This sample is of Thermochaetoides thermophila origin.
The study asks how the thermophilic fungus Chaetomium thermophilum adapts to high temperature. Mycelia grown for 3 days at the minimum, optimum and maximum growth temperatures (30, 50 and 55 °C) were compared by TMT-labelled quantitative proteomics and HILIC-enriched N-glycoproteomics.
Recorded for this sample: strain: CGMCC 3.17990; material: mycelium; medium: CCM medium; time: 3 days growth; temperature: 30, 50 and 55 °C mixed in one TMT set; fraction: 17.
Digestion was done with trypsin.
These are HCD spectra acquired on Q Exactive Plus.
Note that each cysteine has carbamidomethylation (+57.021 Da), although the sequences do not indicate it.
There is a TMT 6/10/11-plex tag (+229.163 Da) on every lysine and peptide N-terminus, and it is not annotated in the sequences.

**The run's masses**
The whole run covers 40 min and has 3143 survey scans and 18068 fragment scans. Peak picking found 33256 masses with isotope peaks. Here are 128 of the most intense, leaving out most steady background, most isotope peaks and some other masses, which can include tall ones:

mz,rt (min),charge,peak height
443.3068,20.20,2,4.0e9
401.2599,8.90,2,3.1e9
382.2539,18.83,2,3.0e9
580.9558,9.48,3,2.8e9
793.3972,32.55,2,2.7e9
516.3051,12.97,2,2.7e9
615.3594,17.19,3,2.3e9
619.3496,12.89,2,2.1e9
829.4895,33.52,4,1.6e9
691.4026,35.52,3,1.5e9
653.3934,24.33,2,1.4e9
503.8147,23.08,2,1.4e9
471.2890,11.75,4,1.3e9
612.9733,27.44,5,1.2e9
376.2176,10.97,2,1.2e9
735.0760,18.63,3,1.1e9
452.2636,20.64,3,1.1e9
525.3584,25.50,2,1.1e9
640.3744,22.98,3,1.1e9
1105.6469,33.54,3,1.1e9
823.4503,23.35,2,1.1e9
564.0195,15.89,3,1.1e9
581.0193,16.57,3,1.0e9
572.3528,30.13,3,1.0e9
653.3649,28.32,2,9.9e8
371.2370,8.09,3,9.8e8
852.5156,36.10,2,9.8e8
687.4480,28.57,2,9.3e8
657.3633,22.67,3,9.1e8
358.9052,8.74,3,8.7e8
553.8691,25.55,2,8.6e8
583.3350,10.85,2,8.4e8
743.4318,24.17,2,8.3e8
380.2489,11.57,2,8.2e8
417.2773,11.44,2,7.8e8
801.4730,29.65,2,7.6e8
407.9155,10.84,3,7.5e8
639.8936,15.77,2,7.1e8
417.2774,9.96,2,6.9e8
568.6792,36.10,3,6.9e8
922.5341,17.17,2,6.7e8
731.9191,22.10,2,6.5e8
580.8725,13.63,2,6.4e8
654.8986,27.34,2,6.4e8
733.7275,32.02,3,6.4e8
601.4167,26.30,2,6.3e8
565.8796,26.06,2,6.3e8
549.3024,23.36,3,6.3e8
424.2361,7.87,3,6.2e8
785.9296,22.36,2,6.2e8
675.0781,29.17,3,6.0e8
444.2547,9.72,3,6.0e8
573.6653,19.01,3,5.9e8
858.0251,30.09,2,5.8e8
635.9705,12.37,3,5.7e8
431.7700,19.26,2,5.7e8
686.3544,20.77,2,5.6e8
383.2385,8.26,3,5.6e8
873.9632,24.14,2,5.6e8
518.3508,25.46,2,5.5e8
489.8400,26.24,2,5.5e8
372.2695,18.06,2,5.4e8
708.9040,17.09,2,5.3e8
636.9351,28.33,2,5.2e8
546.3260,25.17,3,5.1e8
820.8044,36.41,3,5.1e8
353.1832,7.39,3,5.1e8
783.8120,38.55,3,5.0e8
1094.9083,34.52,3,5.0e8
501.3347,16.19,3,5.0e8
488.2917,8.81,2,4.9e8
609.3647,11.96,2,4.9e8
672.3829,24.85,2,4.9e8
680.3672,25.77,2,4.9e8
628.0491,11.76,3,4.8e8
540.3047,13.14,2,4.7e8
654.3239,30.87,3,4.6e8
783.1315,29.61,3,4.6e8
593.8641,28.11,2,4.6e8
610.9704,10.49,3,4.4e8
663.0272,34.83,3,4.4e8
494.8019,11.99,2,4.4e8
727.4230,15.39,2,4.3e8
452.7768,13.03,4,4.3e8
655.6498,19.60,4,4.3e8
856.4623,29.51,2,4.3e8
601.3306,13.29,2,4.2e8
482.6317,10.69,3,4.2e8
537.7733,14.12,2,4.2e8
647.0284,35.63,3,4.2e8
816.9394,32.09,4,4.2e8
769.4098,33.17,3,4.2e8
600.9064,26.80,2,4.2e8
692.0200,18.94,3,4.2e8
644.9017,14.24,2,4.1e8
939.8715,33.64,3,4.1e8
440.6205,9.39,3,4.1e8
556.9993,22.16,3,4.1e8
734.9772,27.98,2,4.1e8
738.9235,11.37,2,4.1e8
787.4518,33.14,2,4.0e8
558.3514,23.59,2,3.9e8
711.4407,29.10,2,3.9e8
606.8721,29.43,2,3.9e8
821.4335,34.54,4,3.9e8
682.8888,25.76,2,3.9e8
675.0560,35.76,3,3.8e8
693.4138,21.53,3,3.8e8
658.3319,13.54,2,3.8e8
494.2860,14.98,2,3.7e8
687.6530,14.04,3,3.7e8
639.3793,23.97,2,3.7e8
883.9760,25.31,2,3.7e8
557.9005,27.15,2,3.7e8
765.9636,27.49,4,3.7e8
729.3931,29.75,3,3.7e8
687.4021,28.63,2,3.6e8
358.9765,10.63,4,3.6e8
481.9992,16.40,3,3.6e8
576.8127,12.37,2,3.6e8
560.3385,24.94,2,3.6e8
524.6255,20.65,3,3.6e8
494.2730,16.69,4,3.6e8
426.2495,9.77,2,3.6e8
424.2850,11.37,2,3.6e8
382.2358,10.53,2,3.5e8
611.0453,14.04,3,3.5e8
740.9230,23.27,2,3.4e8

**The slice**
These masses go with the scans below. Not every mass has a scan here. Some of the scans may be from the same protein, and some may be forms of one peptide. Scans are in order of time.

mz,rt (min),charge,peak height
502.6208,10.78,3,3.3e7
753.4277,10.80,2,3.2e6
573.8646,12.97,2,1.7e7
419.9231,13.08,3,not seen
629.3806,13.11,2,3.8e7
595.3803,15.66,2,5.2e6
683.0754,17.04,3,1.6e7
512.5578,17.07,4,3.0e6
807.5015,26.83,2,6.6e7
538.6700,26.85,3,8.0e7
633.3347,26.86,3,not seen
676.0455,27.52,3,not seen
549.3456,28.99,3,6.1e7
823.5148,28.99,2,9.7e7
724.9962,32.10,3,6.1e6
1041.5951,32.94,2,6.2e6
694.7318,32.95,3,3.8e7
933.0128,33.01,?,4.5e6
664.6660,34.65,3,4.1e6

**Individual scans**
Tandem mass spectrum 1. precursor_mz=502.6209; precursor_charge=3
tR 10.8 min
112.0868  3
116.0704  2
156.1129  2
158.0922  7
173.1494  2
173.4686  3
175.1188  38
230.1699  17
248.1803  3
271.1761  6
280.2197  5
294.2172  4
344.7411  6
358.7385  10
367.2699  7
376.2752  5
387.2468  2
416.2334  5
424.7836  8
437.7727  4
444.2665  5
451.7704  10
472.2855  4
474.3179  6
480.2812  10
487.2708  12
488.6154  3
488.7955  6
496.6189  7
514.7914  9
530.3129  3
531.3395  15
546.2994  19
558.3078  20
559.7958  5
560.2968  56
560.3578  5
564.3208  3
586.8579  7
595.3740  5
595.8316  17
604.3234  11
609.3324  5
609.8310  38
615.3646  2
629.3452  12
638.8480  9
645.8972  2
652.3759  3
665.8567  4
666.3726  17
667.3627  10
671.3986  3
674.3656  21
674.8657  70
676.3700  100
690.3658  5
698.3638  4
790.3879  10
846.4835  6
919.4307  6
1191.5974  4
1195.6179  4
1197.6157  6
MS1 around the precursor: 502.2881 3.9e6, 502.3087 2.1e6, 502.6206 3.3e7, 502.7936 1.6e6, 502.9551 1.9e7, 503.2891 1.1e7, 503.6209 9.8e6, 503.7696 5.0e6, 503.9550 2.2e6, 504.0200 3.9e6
Ranked matches:
  KEGEGCVLR [99%]
Ions assigned: immonium R-NH3 (112.0868), y1-NH3 (158.0922), y1 (175.1188), intact tag (230.1699), y2-NH3 (271.1761), b1++ (294.2172), b2++ (358.7385), b3++ (387.2468), b4++ (451.7704), b5++ (480.2812), parent-H2O+++ (496.6189), b6++ (560.2968), y5 (604.3234), b7++ (609.8310), b8++ (666.3726), y7 (790.3879), y8 (919.4307)

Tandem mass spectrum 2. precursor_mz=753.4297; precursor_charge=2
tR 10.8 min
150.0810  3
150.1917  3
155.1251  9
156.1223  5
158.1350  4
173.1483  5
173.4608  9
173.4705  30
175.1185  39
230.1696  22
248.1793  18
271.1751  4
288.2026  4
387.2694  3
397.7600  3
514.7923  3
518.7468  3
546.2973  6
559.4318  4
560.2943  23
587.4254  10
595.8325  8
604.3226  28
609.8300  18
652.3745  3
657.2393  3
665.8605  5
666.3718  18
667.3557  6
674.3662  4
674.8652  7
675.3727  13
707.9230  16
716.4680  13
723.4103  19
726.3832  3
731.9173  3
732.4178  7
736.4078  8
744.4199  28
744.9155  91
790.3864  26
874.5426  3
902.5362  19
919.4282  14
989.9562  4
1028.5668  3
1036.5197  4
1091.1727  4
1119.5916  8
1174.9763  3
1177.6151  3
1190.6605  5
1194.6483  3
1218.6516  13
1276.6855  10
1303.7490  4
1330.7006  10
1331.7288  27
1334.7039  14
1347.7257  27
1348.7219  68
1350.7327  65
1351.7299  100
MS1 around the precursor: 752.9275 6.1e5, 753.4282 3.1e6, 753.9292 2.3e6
Same neutral mass as scan 1, in a different charge state and at about the same time. The peaks in common include that scan's b6++, b7++, b8++, y1, y5, y7 and y8.
Ranked matches:
  KEGEGCVLR [98%]
Ions assigned: y1 (175.1185), intact tag (230.1696), y2-NH3 (271.1751), y2 (288.2026), y3 (387.2694), a1 (559.4318), b6++ (560.2943), b1 (587.4254), y5 (604.3226), b7++ (609.8300), b8++ (666.3718), b2 (716.4680), parent-H2O++ (744.4199), parent-NH3++ (744.9155), y7 (790.3864), a4 (874.5426), b4 (902.5362), y8 (919.4282), b6 (1119.5916), a7 (1190.6605), b7 (1218.6516), a8 (1303.7490), b8 (1331.7288)

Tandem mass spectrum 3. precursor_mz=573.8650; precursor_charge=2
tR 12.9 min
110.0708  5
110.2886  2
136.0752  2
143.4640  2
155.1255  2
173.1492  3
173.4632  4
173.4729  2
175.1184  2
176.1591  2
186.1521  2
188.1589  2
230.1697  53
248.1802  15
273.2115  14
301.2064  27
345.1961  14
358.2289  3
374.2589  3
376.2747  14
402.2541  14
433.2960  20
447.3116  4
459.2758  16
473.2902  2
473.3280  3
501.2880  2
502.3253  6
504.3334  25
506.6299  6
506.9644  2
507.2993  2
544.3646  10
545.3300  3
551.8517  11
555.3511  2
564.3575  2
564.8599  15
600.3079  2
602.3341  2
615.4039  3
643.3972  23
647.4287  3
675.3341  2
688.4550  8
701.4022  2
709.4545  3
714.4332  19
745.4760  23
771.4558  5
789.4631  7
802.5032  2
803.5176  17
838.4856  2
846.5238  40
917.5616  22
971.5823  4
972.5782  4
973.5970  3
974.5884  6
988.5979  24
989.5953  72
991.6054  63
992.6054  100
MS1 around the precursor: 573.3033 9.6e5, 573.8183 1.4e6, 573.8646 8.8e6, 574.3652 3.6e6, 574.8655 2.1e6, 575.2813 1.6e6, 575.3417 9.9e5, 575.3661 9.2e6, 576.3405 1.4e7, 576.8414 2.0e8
Ranked matches:
  ATGLAAGK [75%]
  another sequence or form [25%]
Ions assigned: intact tag (230.1697), a1 (273.2115), b1 (301.2064), a2 (374.2589), y1 (376.2747), b2 (402.2541), y2 (433.2960), b3 (459.2758), y3 (504.3334), parent-H2O++ (564.8599), a5 (615.4039), b5 (643.3972), y5 (688.4550), b6 (714.4332), y6 (745.4760), b7 (771.4558), y7 (846.5238)

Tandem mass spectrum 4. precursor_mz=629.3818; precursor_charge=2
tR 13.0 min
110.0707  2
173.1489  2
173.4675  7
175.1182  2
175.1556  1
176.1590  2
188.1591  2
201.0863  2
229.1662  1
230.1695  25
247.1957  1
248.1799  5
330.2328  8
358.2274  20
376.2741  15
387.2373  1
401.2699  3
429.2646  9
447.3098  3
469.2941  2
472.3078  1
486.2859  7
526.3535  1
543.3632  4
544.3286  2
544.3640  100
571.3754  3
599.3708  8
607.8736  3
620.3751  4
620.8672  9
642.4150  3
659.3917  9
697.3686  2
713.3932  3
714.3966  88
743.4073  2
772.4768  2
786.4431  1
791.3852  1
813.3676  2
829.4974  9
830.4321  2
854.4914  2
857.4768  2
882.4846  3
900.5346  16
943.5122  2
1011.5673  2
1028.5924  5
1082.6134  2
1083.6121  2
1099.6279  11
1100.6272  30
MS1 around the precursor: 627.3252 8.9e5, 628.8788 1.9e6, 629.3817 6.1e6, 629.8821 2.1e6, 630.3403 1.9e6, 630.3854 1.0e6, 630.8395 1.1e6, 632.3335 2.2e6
Ranked matches:
  QAGLDPAK [99%]
Ions assigned: intact tag (230.1695), a1 (330.2328), b1 (358.2274), y1 (376.2741), a2 (401.2699), b2 (429.2646), y2 (447.3098), b3 (486.2859), y3-H2O (526.3535), y3 (544.3640), a4 (571.3754), b4 (599.3708), parent-H2O++ (620.3751), parent-NH3++ (620.8672), y4 (659.3917), b5-NH3 (697.3686), b5 (714.3966), y5 (772.4768), y6 (829.4974), a7 (854.4914), b7 (882.4846), y7 (900.5346)

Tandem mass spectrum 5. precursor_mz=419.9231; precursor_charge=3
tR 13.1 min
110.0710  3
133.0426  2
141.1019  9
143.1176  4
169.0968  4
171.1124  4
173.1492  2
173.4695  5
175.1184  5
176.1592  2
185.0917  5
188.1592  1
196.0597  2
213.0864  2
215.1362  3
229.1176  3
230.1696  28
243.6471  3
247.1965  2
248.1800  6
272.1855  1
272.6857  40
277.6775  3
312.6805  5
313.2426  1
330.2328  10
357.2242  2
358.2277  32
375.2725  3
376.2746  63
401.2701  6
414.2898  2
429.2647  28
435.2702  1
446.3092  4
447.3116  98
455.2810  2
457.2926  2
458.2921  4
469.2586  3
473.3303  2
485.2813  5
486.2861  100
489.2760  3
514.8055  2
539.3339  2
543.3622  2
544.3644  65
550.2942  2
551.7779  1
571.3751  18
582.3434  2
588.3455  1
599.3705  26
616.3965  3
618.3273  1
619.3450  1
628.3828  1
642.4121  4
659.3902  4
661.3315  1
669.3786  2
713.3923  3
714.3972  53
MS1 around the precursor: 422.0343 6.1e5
Same neutral mass as scan 4, at another charge and at about the same time. The peaks in common include that scan's b2, b3, b4, b5, y1, y2, y3 and y4.
Ranked matches:
  QAGLDPAK [99%]
Ions assigned: int(PA-CO) (141.1019), int(GL-CO) (143.1176), int(PA) (169.0968), int(GL) (171.1124), int(DP-CO) (185.0917), int(DP) (213.0864), int(LD) (229.1176), intact tag (230.1696), y3++ (272.6857), a1 (330.2328), b1 (358.2277), y1 (376.2746), a2 (401.2701), b2 (429.2647), y2 (447.3116), a3 (458.2921), b3-NH3 (469.2586), b3 (486.2861), y3 (544.3644), a4 (571.3751), b4-NH3 (582.3434), b4 (599.3705), y4 (659.3902), b5 (714.3972)

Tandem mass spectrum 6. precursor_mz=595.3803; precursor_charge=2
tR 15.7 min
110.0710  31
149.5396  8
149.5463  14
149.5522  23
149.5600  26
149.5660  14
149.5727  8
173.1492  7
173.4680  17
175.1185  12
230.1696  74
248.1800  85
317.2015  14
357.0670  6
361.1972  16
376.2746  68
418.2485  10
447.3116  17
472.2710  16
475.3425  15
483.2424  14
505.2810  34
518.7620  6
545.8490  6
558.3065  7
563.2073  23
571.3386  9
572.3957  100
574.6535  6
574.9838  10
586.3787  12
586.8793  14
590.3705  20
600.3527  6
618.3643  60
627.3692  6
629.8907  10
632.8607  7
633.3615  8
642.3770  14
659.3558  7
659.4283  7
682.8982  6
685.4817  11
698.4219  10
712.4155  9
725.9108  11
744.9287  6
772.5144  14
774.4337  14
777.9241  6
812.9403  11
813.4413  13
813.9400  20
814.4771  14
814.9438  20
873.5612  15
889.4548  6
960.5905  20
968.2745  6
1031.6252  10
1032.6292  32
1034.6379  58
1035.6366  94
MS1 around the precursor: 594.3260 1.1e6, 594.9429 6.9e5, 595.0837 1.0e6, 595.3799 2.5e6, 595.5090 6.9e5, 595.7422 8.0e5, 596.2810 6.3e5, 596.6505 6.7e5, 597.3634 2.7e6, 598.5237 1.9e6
Ranked matches:
  STSLPVK [99%]
Ions assigned: intact tag (230.1696), b1 (317.2015), y1 (376.2746), b2 (418.2485), y2 (475.3425), b3 (505.2810), y3 (572.3957), parent-H2O++ (586.3787), parent-H2O++ 13C (586.8793), a4 (590.3705), b4-H2O (600.3527), b4 (618.3643), y4 (685.4817), y5 (772.5144), y6 (873.5612)

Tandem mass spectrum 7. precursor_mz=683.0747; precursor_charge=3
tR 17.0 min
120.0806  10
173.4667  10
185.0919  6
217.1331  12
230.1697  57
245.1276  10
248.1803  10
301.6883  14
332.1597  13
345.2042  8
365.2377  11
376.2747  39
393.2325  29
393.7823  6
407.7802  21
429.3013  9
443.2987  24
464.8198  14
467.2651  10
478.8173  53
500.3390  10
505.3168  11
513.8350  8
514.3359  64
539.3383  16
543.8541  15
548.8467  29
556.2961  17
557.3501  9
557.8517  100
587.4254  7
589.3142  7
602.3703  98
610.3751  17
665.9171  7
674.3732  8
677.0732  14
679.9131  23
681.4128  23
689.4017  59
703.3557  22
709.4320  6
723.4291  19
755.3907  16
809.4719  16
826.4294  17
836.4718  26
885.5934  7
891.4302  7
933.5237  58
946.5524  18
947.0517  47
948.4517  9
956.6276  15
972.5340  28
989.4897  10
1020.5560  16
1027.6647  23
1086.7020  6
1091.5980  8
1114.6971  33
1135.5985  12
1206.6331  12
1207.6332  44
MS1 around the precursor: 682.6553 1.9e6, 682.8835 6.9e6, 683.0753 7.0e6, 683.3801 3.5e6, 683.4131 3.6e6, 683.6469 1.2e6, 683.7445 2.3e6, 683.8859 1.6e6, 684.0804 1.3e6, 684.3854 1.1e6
Ranked matches:
  KVQAAASPFSPEK [99%]
Ions assigned: immonium F (120.0806), int(SP) (185.0919), int(PF-CO) (217.1331), intact tag (230.1697), int(PF) (245.1276), y3++ (301.6883), int(SPF) (332.1597), y4++ (345.2042), y1 (376.2747), b3++ (407.7802), b4++ (443.2987), y6++ (467.2651), b5++ (478.8173), y2 (505.3168), b6++ (514.3359), b7-H2O++ (548.8467), b7++ (557.8517), b1 (587.4254), y3 (602.3703), parent-H2O+++ (677.0732), b9++ (679.9131), y4 (689.4017), b10++ (723.4291), y5 (836.4718), b4 (885.5934), y6 (933.5237), b5 (956.6276), y7 (1020.5560), b6 (1027.6647), a7 (1086.7020), y8 (1091.5980), b7 (1114.6971)
Another precursor seems to contribute: YYQAAYK, charge 2, m/z 682.88; its peaks: y2 (539.3383), b2 (556.2961), y3 (610.3751), y4 (681.4128), b4 (755.3907), y5 (809.4719), b5 (826.4294), y6 (972.5340), b6 (989.4897)

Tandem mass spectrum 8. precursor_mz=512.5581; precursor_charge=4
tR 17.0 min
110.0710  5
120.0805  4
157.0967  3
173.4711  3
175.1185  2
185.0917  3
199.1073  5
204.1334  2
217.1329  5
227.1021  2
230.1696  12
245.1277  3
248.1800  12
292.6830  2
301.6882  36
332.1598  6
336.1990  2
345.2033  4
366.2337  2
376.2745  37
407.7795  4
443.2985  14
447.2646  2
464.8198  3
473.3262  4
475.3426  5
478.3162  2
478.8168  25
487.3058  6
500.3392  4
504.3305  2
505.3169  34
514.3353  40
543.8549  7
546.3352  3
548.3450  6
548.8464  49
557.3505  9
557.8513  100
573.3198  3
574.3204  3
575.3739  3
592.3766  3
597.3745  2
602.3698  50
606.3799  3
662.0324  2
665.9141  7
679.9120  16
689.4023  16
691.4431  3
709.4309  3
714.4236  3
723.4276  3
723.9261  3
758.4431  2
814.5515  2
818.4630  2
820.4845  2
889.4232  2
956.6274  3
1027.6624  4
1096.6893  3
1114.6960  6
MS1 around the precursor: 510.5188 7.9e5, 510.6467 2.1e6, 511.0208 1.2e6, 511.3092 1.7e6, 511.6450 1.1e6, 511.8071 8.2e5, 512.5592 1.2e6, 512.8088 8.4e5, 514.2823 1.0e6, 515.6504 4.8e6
The same neutral mass as scan 7, in a different charge state and at about the same time. Shared peaks include scan 7's b9++, b10++, y1, y2, y3, y3++, y4 and y4++.
Ranked matches:
  KVQAAASPFSPEK [99%]
Ions assigned: immonium F (120.0805), int(SP-CO) (157.0967), int(SP) (185.0917), int(PE-CO) (199.1073), int(PF-CO) (217.1329), int(PE) (227.1021), intact tag (230.1696), int(PF) (245.1277), y3-H2O++ (292.6830), y3++ (301.6882), int(SPF) (332.1598), y4-H2O++ (336.1990), y4++ (345.2033), y1 (376.2745), b3++ (407.7795), b4++ (443.2985), b5++ (478.8168), y2-H2O (487.3058), y2 (505.3169), b6++ (514.3353), b7-H2O++ (548.8464), b7++ (557.8513), b8-H2O++ (597.3745), y3 (602.3698), b8++ (606.3799), b9++ (679.9120), y4 (689.4023), b10-H2O++ (714.4236), b10++ (723.4276), b10++ 13C (723.9261), b3 (814.5515), y5-H2O (818.4630), b5 (956.6274), b6 (1027.6624), b7-H2O (1096.6893), b7 (1114.6960)

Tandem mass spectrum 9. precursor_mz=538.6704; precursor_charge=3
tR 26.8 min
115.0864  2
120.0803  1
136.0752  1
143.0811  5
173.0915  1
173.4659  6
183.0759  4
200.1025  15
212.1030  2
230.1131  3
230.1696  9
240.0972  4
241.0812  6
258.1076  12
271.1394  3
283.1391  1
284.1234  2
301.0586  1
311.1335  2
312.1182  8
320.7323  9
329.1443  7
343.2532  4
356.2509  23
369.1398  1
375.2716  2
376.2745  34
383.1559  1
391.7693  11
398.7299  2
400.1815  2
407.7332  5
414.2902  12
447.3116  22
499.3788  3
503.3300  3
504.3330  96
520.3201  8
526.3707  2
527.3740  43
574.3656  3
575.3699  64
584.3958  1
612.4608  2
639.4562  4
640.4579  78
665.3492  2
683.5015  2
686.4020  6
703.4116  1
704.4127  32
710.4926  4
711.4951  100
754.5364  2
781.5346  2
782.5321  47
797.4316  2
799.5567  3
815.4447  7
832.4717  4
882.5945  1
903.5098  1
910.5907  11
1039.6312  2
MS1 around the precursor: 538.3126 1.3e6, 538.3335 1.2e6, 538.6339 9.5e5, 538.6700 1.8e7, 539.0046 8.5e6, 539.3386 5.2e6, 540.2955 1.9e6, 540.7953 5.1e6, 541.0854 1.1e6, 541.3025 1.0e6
Ranked matches:
  LAILAAQEAGAK [99%]
Ions assigned: int(AA-CO) (115.0864), int(AA) (143.0811), int(AQ) (200.1025), int(QE-CO) (230.1131), intact tag (230.1696), int(QE-H2O) (240.0972), int(QE) (258.1076), int(AAQ) (271.1394), int(AQE-H2O) (311.1335), int(AQE) (329.1443), b1 (343.2532), y1 (376.2745), int(AAQE) (400.1815), y6-H2O++ (407.7332), b2 (414.2902), y2 (447.3116), a3 (499.3788), y3 (504.3330), b3 (527.3740), y4 (575.3699), a4 (612.4608), b4 (640.4579), a5 (683.5015), y5-H2O (686.4020), y5 (704.4127), b5 (711.4951), a6 (754.5364), b6 (782.5321), y6-NH3 (815.4447), y6 (832.4717), a7 (882.5945), y7 (903.5098), b7 (910.5907), b8 (1039.6312)

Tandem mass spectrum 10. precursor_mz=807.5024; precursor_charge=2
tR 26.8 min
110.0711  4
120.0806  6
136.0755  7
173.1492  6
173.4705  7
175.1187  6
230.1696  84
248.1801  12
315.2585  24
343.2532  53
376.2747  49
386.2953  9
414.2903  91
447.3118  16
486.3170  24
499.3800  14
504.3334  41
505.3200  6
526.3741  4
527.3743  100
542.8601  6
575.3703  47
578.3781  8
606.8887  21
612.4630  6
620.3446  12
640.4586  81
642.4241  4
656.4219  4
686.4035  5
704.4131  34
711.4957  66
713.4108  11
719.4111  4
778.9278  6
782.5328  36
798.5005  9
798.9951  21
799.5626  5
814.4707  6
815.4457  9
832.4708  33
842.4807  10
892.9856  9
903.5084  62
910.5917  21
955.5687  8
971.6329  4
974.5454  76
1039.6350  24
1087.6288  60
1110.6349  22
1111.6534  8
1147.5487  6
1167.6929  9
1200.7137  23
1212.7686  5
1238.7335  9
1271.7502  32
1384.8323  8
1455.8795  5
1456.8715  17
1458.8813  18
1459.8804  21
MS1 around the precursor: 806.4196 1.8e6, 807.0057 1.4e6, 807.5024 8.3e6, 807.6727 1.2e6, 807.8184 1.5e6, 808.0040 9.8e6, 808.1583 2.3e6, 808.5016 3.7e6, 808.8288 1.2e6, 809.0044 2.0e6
The same neutral mass as scan 9, at another charge and at about the same time. The peaks in common include that scan's b8, y1, y2, y3, y4, y5, y6 and y7.
Ranked matches:
  LAILAAQEAGAK [99%]
Ions assigned: intact tag (230.1696), a1 (315.2585), b1 (343.2532), y1 (376.2747), a2 (386.2953), b2 (414.2903), y2 (447.3118), a3 (499.3800), y3 (504.3334), b3 (527.3743), y4 (575.3703), a4 (612.4630), b4 (640.4586), y5-H2O (686.4035), y5 (704.4131), b5 (711.4957), b6 (782.5328), parent-H2O++ (798.5005), parent-NH3++ (798.9951), y6-NH3 (815.4457), y6 (832.4708), y7 (903.5084), b7 (910.5917), y8 (974.5454), b8 (1039.6350), y9 (1087.6288), b10 (1167.6929), y10 (1200.7137), b11 (1238.7335), y11 (1271.7502)

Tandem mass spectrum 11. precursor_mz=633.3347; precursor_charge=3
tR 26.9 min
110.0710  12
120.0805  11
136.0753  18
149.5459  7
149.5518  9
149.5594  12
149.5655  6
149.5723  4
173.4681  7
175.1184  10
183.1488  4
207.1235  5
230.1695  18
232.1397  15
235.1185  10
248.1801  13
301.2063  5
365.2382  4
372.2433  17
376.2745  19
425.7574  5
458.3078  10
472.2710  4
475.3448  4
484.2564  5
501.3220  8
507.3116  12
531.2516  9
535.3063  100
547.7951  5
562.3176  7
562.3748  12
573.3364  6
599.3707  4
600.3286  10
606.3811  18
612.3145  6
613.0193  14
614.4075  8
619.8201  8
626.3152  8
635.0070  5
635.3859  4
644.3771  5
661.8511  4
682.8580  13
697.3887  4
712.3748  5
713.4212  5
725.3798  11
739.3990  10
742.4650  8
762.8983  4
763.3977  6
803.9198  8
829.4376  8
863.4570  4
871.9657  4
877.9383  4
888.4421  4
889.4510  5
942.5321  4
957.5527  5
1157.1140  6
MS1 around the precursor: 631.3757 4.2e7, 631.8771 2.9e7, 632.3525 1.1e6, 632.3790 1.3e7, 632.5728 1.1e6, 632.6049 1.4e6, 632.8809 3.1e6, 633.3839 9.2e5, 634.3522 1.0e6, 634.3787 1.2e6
Ranked matches: no reliable match

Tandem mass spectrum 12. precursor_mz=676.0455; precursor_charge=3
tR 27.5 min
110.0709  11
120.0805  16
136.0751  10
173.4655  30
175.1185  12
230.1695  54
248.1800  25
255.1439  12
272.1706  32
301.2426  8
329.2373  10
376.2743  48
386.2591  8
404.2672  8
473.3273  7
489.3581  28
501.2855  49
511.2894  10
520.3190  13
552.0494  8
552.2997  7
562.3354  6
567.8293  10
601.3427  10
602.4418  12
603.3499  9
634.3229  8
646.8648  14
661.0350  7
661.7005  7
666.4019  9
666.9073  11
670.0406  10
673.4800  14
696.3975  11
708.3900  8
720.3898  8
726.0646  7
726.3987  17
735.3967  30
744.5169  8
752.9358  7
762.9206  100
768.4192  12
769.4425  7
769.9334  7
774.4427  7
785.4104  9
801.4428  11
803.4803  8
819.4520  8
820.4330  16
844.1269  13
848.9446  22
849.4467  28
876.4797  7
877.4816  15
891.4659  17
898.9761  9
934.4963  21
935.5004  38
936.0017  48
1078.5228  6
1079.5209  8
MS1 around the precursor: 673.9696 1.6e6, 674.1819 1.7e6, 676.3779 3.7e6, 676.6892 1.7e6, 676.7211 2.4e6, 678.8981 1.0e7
Ranked matches:
  AFNTGVGM(ox)VVAVAADK via the M+2 peak [30%]
  another sequence or form [70%]
Ions assigned: immonium F (120.0805), intact tag (230.1695), y1 (376.2743), y3 (562.3354), y10++ (603.3499), b5 (720.3898), b6-H2O (801.4428), y6 (803.4803), b6 (819.4520), b7 (876.4797), b7 13C (877.4816)

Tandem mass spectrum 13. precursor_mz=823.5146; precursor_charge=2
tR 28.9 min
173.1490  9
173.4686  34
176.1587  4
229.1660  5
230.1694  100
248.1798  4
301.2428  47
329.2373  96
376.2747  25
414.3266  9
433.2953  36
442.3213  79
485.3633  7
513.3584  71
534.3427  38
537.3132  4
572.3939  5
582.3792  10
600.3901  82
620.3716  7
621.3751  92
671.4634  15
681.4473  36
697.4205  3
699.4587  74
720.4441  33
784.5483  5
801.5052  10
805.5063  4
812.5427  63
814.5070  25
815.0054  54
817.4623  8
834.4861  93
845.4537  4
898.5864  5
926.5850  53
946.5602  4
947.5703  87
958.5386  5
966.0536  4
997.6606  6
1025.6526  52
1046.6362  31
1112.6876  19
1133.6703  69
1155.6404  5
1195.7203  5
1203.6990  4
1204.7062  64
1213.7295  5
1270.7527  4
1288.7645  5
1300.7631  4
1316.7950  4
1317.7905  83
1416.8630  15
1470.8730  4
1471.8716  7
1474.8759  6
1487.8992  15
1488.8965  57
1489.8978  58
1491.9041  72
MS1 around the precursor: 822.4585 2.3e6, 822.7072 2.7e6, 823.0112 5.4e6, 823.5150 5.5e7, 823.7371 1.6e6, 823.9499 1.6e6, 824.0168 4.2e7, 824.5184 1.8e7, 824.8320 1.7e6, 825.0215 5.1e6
Ranked matches:
  VLASVINVSTGK [99%]
Ions assigned: intact tag (230.1694), a1 (301.2428), b1 (329.2373), y1 (376.2747), a2 (414.3266), y2 (433.2953), b2 (442.3213), a3 (485.3633), b3 (513.3584), y3 (534.3427), a4 (572.3939), b4-H2O (582.3792), b4 (600.3901), y4 (621.3751), a5 (671.4634), b5-H2O (681.4473), b5 (699.4587), y5 (720.4441), a6 (784.5483), b6 (812.5427), parent-H2O++ (814.5070), parent-NH3++ (815.0054), y6-NH3 (817.4623), y6 (834.4861), a7 (898.5864), b7 (926.5850), y7 (947.5703), a8 (997.6606), b8 (1025.6526), y8 (1046.6362), b9 (1112.6876), y9 (1133.6703), b10-H2O (1195.7203), y10 (1204.7062), b10 (1213.7295), b11 (1270.7527), y11-NH3 (1300.7631), y11 (1317.7905)

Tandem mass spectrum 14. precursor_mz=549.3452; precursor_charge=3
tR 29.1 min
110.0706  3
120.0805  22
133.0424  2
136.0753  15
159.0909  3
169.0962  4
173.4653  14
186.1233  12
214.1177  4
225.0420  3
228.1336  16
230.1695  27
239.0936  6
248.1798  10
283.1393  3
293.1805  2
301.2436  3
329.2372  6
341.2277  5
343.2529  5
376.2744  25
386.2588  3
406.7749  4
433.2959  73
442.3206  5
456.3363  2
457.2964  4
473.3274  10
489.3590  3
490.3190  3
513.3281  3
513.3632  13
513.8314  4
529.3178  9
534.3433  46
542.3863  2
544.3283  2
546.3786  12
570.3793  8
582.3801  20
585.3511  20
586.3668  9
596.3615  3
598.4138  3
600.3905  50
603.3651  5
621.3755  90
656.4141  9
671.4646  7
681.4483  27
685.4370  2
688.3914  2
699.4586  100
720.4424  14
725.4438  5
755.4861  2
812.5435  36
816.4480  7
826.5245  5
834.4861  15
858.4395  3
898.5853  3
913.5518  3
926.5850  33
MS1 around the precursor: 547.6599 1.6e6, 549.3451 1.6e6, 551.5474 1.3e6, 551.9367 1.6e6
Same neutral mass as scan 13, at another charge and at about the same time. The peaks in common include that scan's b6, b7, y1, y2, y3, y4, y5 and y6.
Ranked matches:
  VLASVINVSTGK [99%]
Ions assigned: int(NV-CO) (186.1233), int(NV) (214.1177), int(IN) (228.1336), intact tag (230.1695), a1 (301.2436), b1 (329.2372), y1 (376.2744), y2 (433.2959), b2 (442.3206), b3 (513.3632), y3 (534.3433), b4-H2O (582.3801), b4 (600.3905), y4-H2O (603.3651), y4 (621.3755), a5 (671.4646), b5-H2O (681.4483), b5 (699.4586), y5 (720.4424), b6 (812.5435), y6 (834.4861), a7 (898.5853), b7 (926.5850)

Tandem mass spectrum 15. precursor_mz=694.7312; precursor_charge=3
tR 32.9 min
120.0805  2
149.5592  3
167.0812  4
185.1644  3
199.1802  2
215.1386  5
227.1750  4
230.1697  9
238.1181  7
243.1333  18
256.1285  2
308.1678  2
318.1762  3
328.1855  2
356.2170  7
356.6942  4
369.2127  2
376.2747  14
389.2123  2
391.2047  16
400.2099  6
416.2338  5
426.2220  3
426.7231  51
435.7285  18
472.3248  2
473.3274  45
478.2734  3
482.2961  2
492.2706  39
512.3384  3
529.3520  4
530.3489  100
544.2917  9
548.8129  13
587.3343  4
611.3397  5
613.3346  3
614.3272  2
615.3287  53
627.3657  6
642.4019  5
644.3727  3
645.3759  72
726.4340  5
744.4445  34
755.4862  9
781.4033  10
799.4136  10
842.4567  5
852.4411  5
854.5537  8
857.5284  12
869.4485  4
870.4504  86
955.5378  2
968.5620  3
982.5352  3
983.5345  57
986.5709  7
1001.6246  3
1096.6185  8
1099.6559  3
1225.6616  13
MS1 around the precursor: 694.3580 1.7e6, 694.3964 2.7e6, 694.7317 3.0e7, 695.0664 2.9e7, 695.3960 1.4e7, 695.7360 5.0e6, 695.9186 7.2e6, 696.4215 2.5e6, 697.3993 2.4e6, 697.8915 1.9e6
Ranked matches:
  ADQAPSAILELVDGPK [99%]
Ions assigned: int(IL-CO) (199.1802), int(LE-CO) (215.1386), int(IL) (227.1750), intact tag (230.1697), int(APS-H2O) (238.1181), int(LE) (243.1333), int(APS) (256.1285), int(LVD) (328.1855), int(ILE) (356.2170), int(PSAI) (369.2127), y1 (376.2747), b2 (416.2338), y2 (473.3274), int(PSAIL) (482.2961), y3-H2O (512.3384), y3 (530.3489), b3 (544.2917), a4 (587.3343), int(PSAILE) (611.3397), b4 (615.3287), y4-H2O (627.3657), y4 (645.3759), y5-H2O (726.4340), y5 (744.4445), b6-H2O (781.4033), b6 (799.4136), a7 (842.4567), b7-H2O (852.4411), y6 (857.5284), b7 (870.4504), a8 (955.5378), y7-H2O (968.5620), b8 (983.5345), y7 (986.5709), b9 (1096.6185), y8 (1099.6559), b10 (1225.6616)

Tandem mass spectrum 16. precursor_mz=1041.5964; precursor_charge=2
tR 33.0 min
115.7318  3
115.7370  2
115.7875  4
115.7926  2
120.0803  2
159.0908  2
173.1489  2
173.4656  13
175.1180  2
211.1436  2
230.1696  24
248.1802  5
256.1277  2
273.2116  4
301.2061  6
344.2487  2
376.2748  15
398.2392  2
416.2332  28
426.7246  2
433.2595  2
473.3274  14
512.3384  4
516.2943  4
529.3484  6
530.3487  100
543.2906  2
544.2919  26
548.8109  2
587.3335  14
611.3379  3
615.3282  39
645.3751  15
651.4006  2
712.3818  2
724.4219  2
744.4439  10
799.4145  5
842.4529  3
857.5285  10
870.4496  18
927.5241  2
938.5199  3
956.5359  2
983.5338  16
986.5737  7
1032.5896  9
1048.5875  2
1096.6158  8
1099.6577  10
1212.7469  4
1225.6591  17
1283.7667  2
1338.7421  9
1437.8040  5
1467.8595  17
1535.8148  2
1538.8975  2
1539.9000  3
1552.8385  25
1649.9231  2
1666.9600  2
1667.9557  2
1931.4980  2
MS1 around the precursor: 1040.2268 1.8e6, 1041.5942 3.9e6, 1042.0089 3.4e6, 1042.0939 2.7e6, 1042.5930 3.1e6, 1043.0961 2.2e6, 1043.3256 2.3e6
The same neutral mass as scan 15, at another charge and at about the same time. Shared peaks include scan 15's y1, y2, y3, y4, y5, y6, y7 and y8.
Ranked matches:
  ADQAPSAILELVDGPK [99%]
Ions assigned: intact tag (230.1696), int(APS) (256.1277), a1 (273.2116), b1 (301.2061), y1 (376.2748), b2 (416.2332), y2 (473.3274), y3-H2O (512.3384), a3 (516.2943), y3 (530.3487), b3 (544.2919), a4 (587.3335), int(PSAILE) (611.3379), b4 (615.3282), y4 (645.3751), b5 (712.3818), y5 (744.4439), b6 (799.4145), a7 (842.4529), y6 (857.5285), b7 (870.4496), b8 (983.5338), y7 (986.5737), parent-H2O++ (1032.5896), b9 (1096.6158), y8 (1099.6577), y9 (1212.7469), b10 (1225.6591), y10 (1283.7667), b11 (1338.7421), b12 (1437.8040), y12 (1467.8595), b13-NH3 (1535.8148), y13 (1538.8975), y13 13C (1539.9000), b13 (1552.8385), y14-NH3 (1649.9231), y14 (1666.9600), y14 13C (1667.9557)

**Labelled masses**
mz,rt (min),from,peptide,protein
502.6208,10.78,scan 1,KEGEGCVLR,Putative bifunctional purine biosynthetic protein (G0SHI9)
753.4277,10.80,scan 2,KEGEGCVLR,Putative bifunctional purine biosynthetic protein (G0SHI9)
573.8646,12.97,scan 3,ATGLAAGK (uncertain),"Putative bifunctional purine biosynthetic protein (G0SHI9), if the peptide is right"
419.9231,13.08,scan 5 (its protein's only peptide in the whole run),QAGLDPAK,Ankyrin-repeat containing protein (G0S782) (rests on one peptide)
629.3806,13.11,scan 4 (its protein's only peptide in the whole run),QAGLDPAK,Ankyrin-repeat containing protein (G0S782) (rests on one peptide)
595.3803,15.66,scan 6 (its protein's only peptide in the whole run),STSLPVK,Glycosyl transferase CAP10 domain-containing protein (G0SB68) (rests on one peptide)
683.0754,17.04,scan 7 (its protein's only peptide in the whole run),KVQAAASPFSPEK,Short chain dehydrogenase-like protein (G0S1U4) (rests on one peptide)
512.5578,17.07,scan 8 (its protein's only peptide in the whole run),KVQAAASPFSPEK,Short chain dehydrogenase-like protein (G0S1U4) (rests on one peptide)
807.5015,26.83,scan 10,LAILAAQEAGAK,3-hydroxyisobutyrate dehydrogenase (G0S7M8)
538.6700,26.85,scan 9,LAILAAQEAGAK,3-hydroxyisobutyrate dehydrogenase (G0S7M8)
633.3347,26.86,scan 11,no label,-
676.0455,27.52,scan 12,AFNTGVGM(ox)VVAVAADK via the M+2 peak (only a guess),"Putative bifunctional purine biosynthetic protein (G0SHI9), if the peptide is right"
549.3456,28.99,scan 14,VLASVINVSTGK,3-hydroxyisobutyrate dehydrogenase (G0S7M8)
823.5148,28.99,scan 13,VLASVINVSTGK,3-hydroxyisobutyrate dehydrogenase (G0S7M8)
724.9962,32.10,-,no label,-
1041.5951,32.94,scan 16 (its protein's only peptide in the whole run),ADQAPSAILELVDGPK,Large ribosomal subunit protein bL17m (G0SDJ1) (rests on one peptide)
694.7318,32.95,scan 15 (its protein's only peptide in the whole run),ADQAPSAILELVDGPK,Large ribosomal subunit protein bL17m (G0SDJ1) (rests on one peptide)
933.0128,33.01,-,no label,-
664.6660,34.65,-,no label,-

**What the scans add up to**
- Scans 9, 10, 13 and 14: 2 peptides of 3-hydroxyisobutyrate dehydrogenase (CTHT_0036890, G0S7M8, Chaetomium thermophilum). These scans cover residues 242-253 and 291-302 of its 338 residues.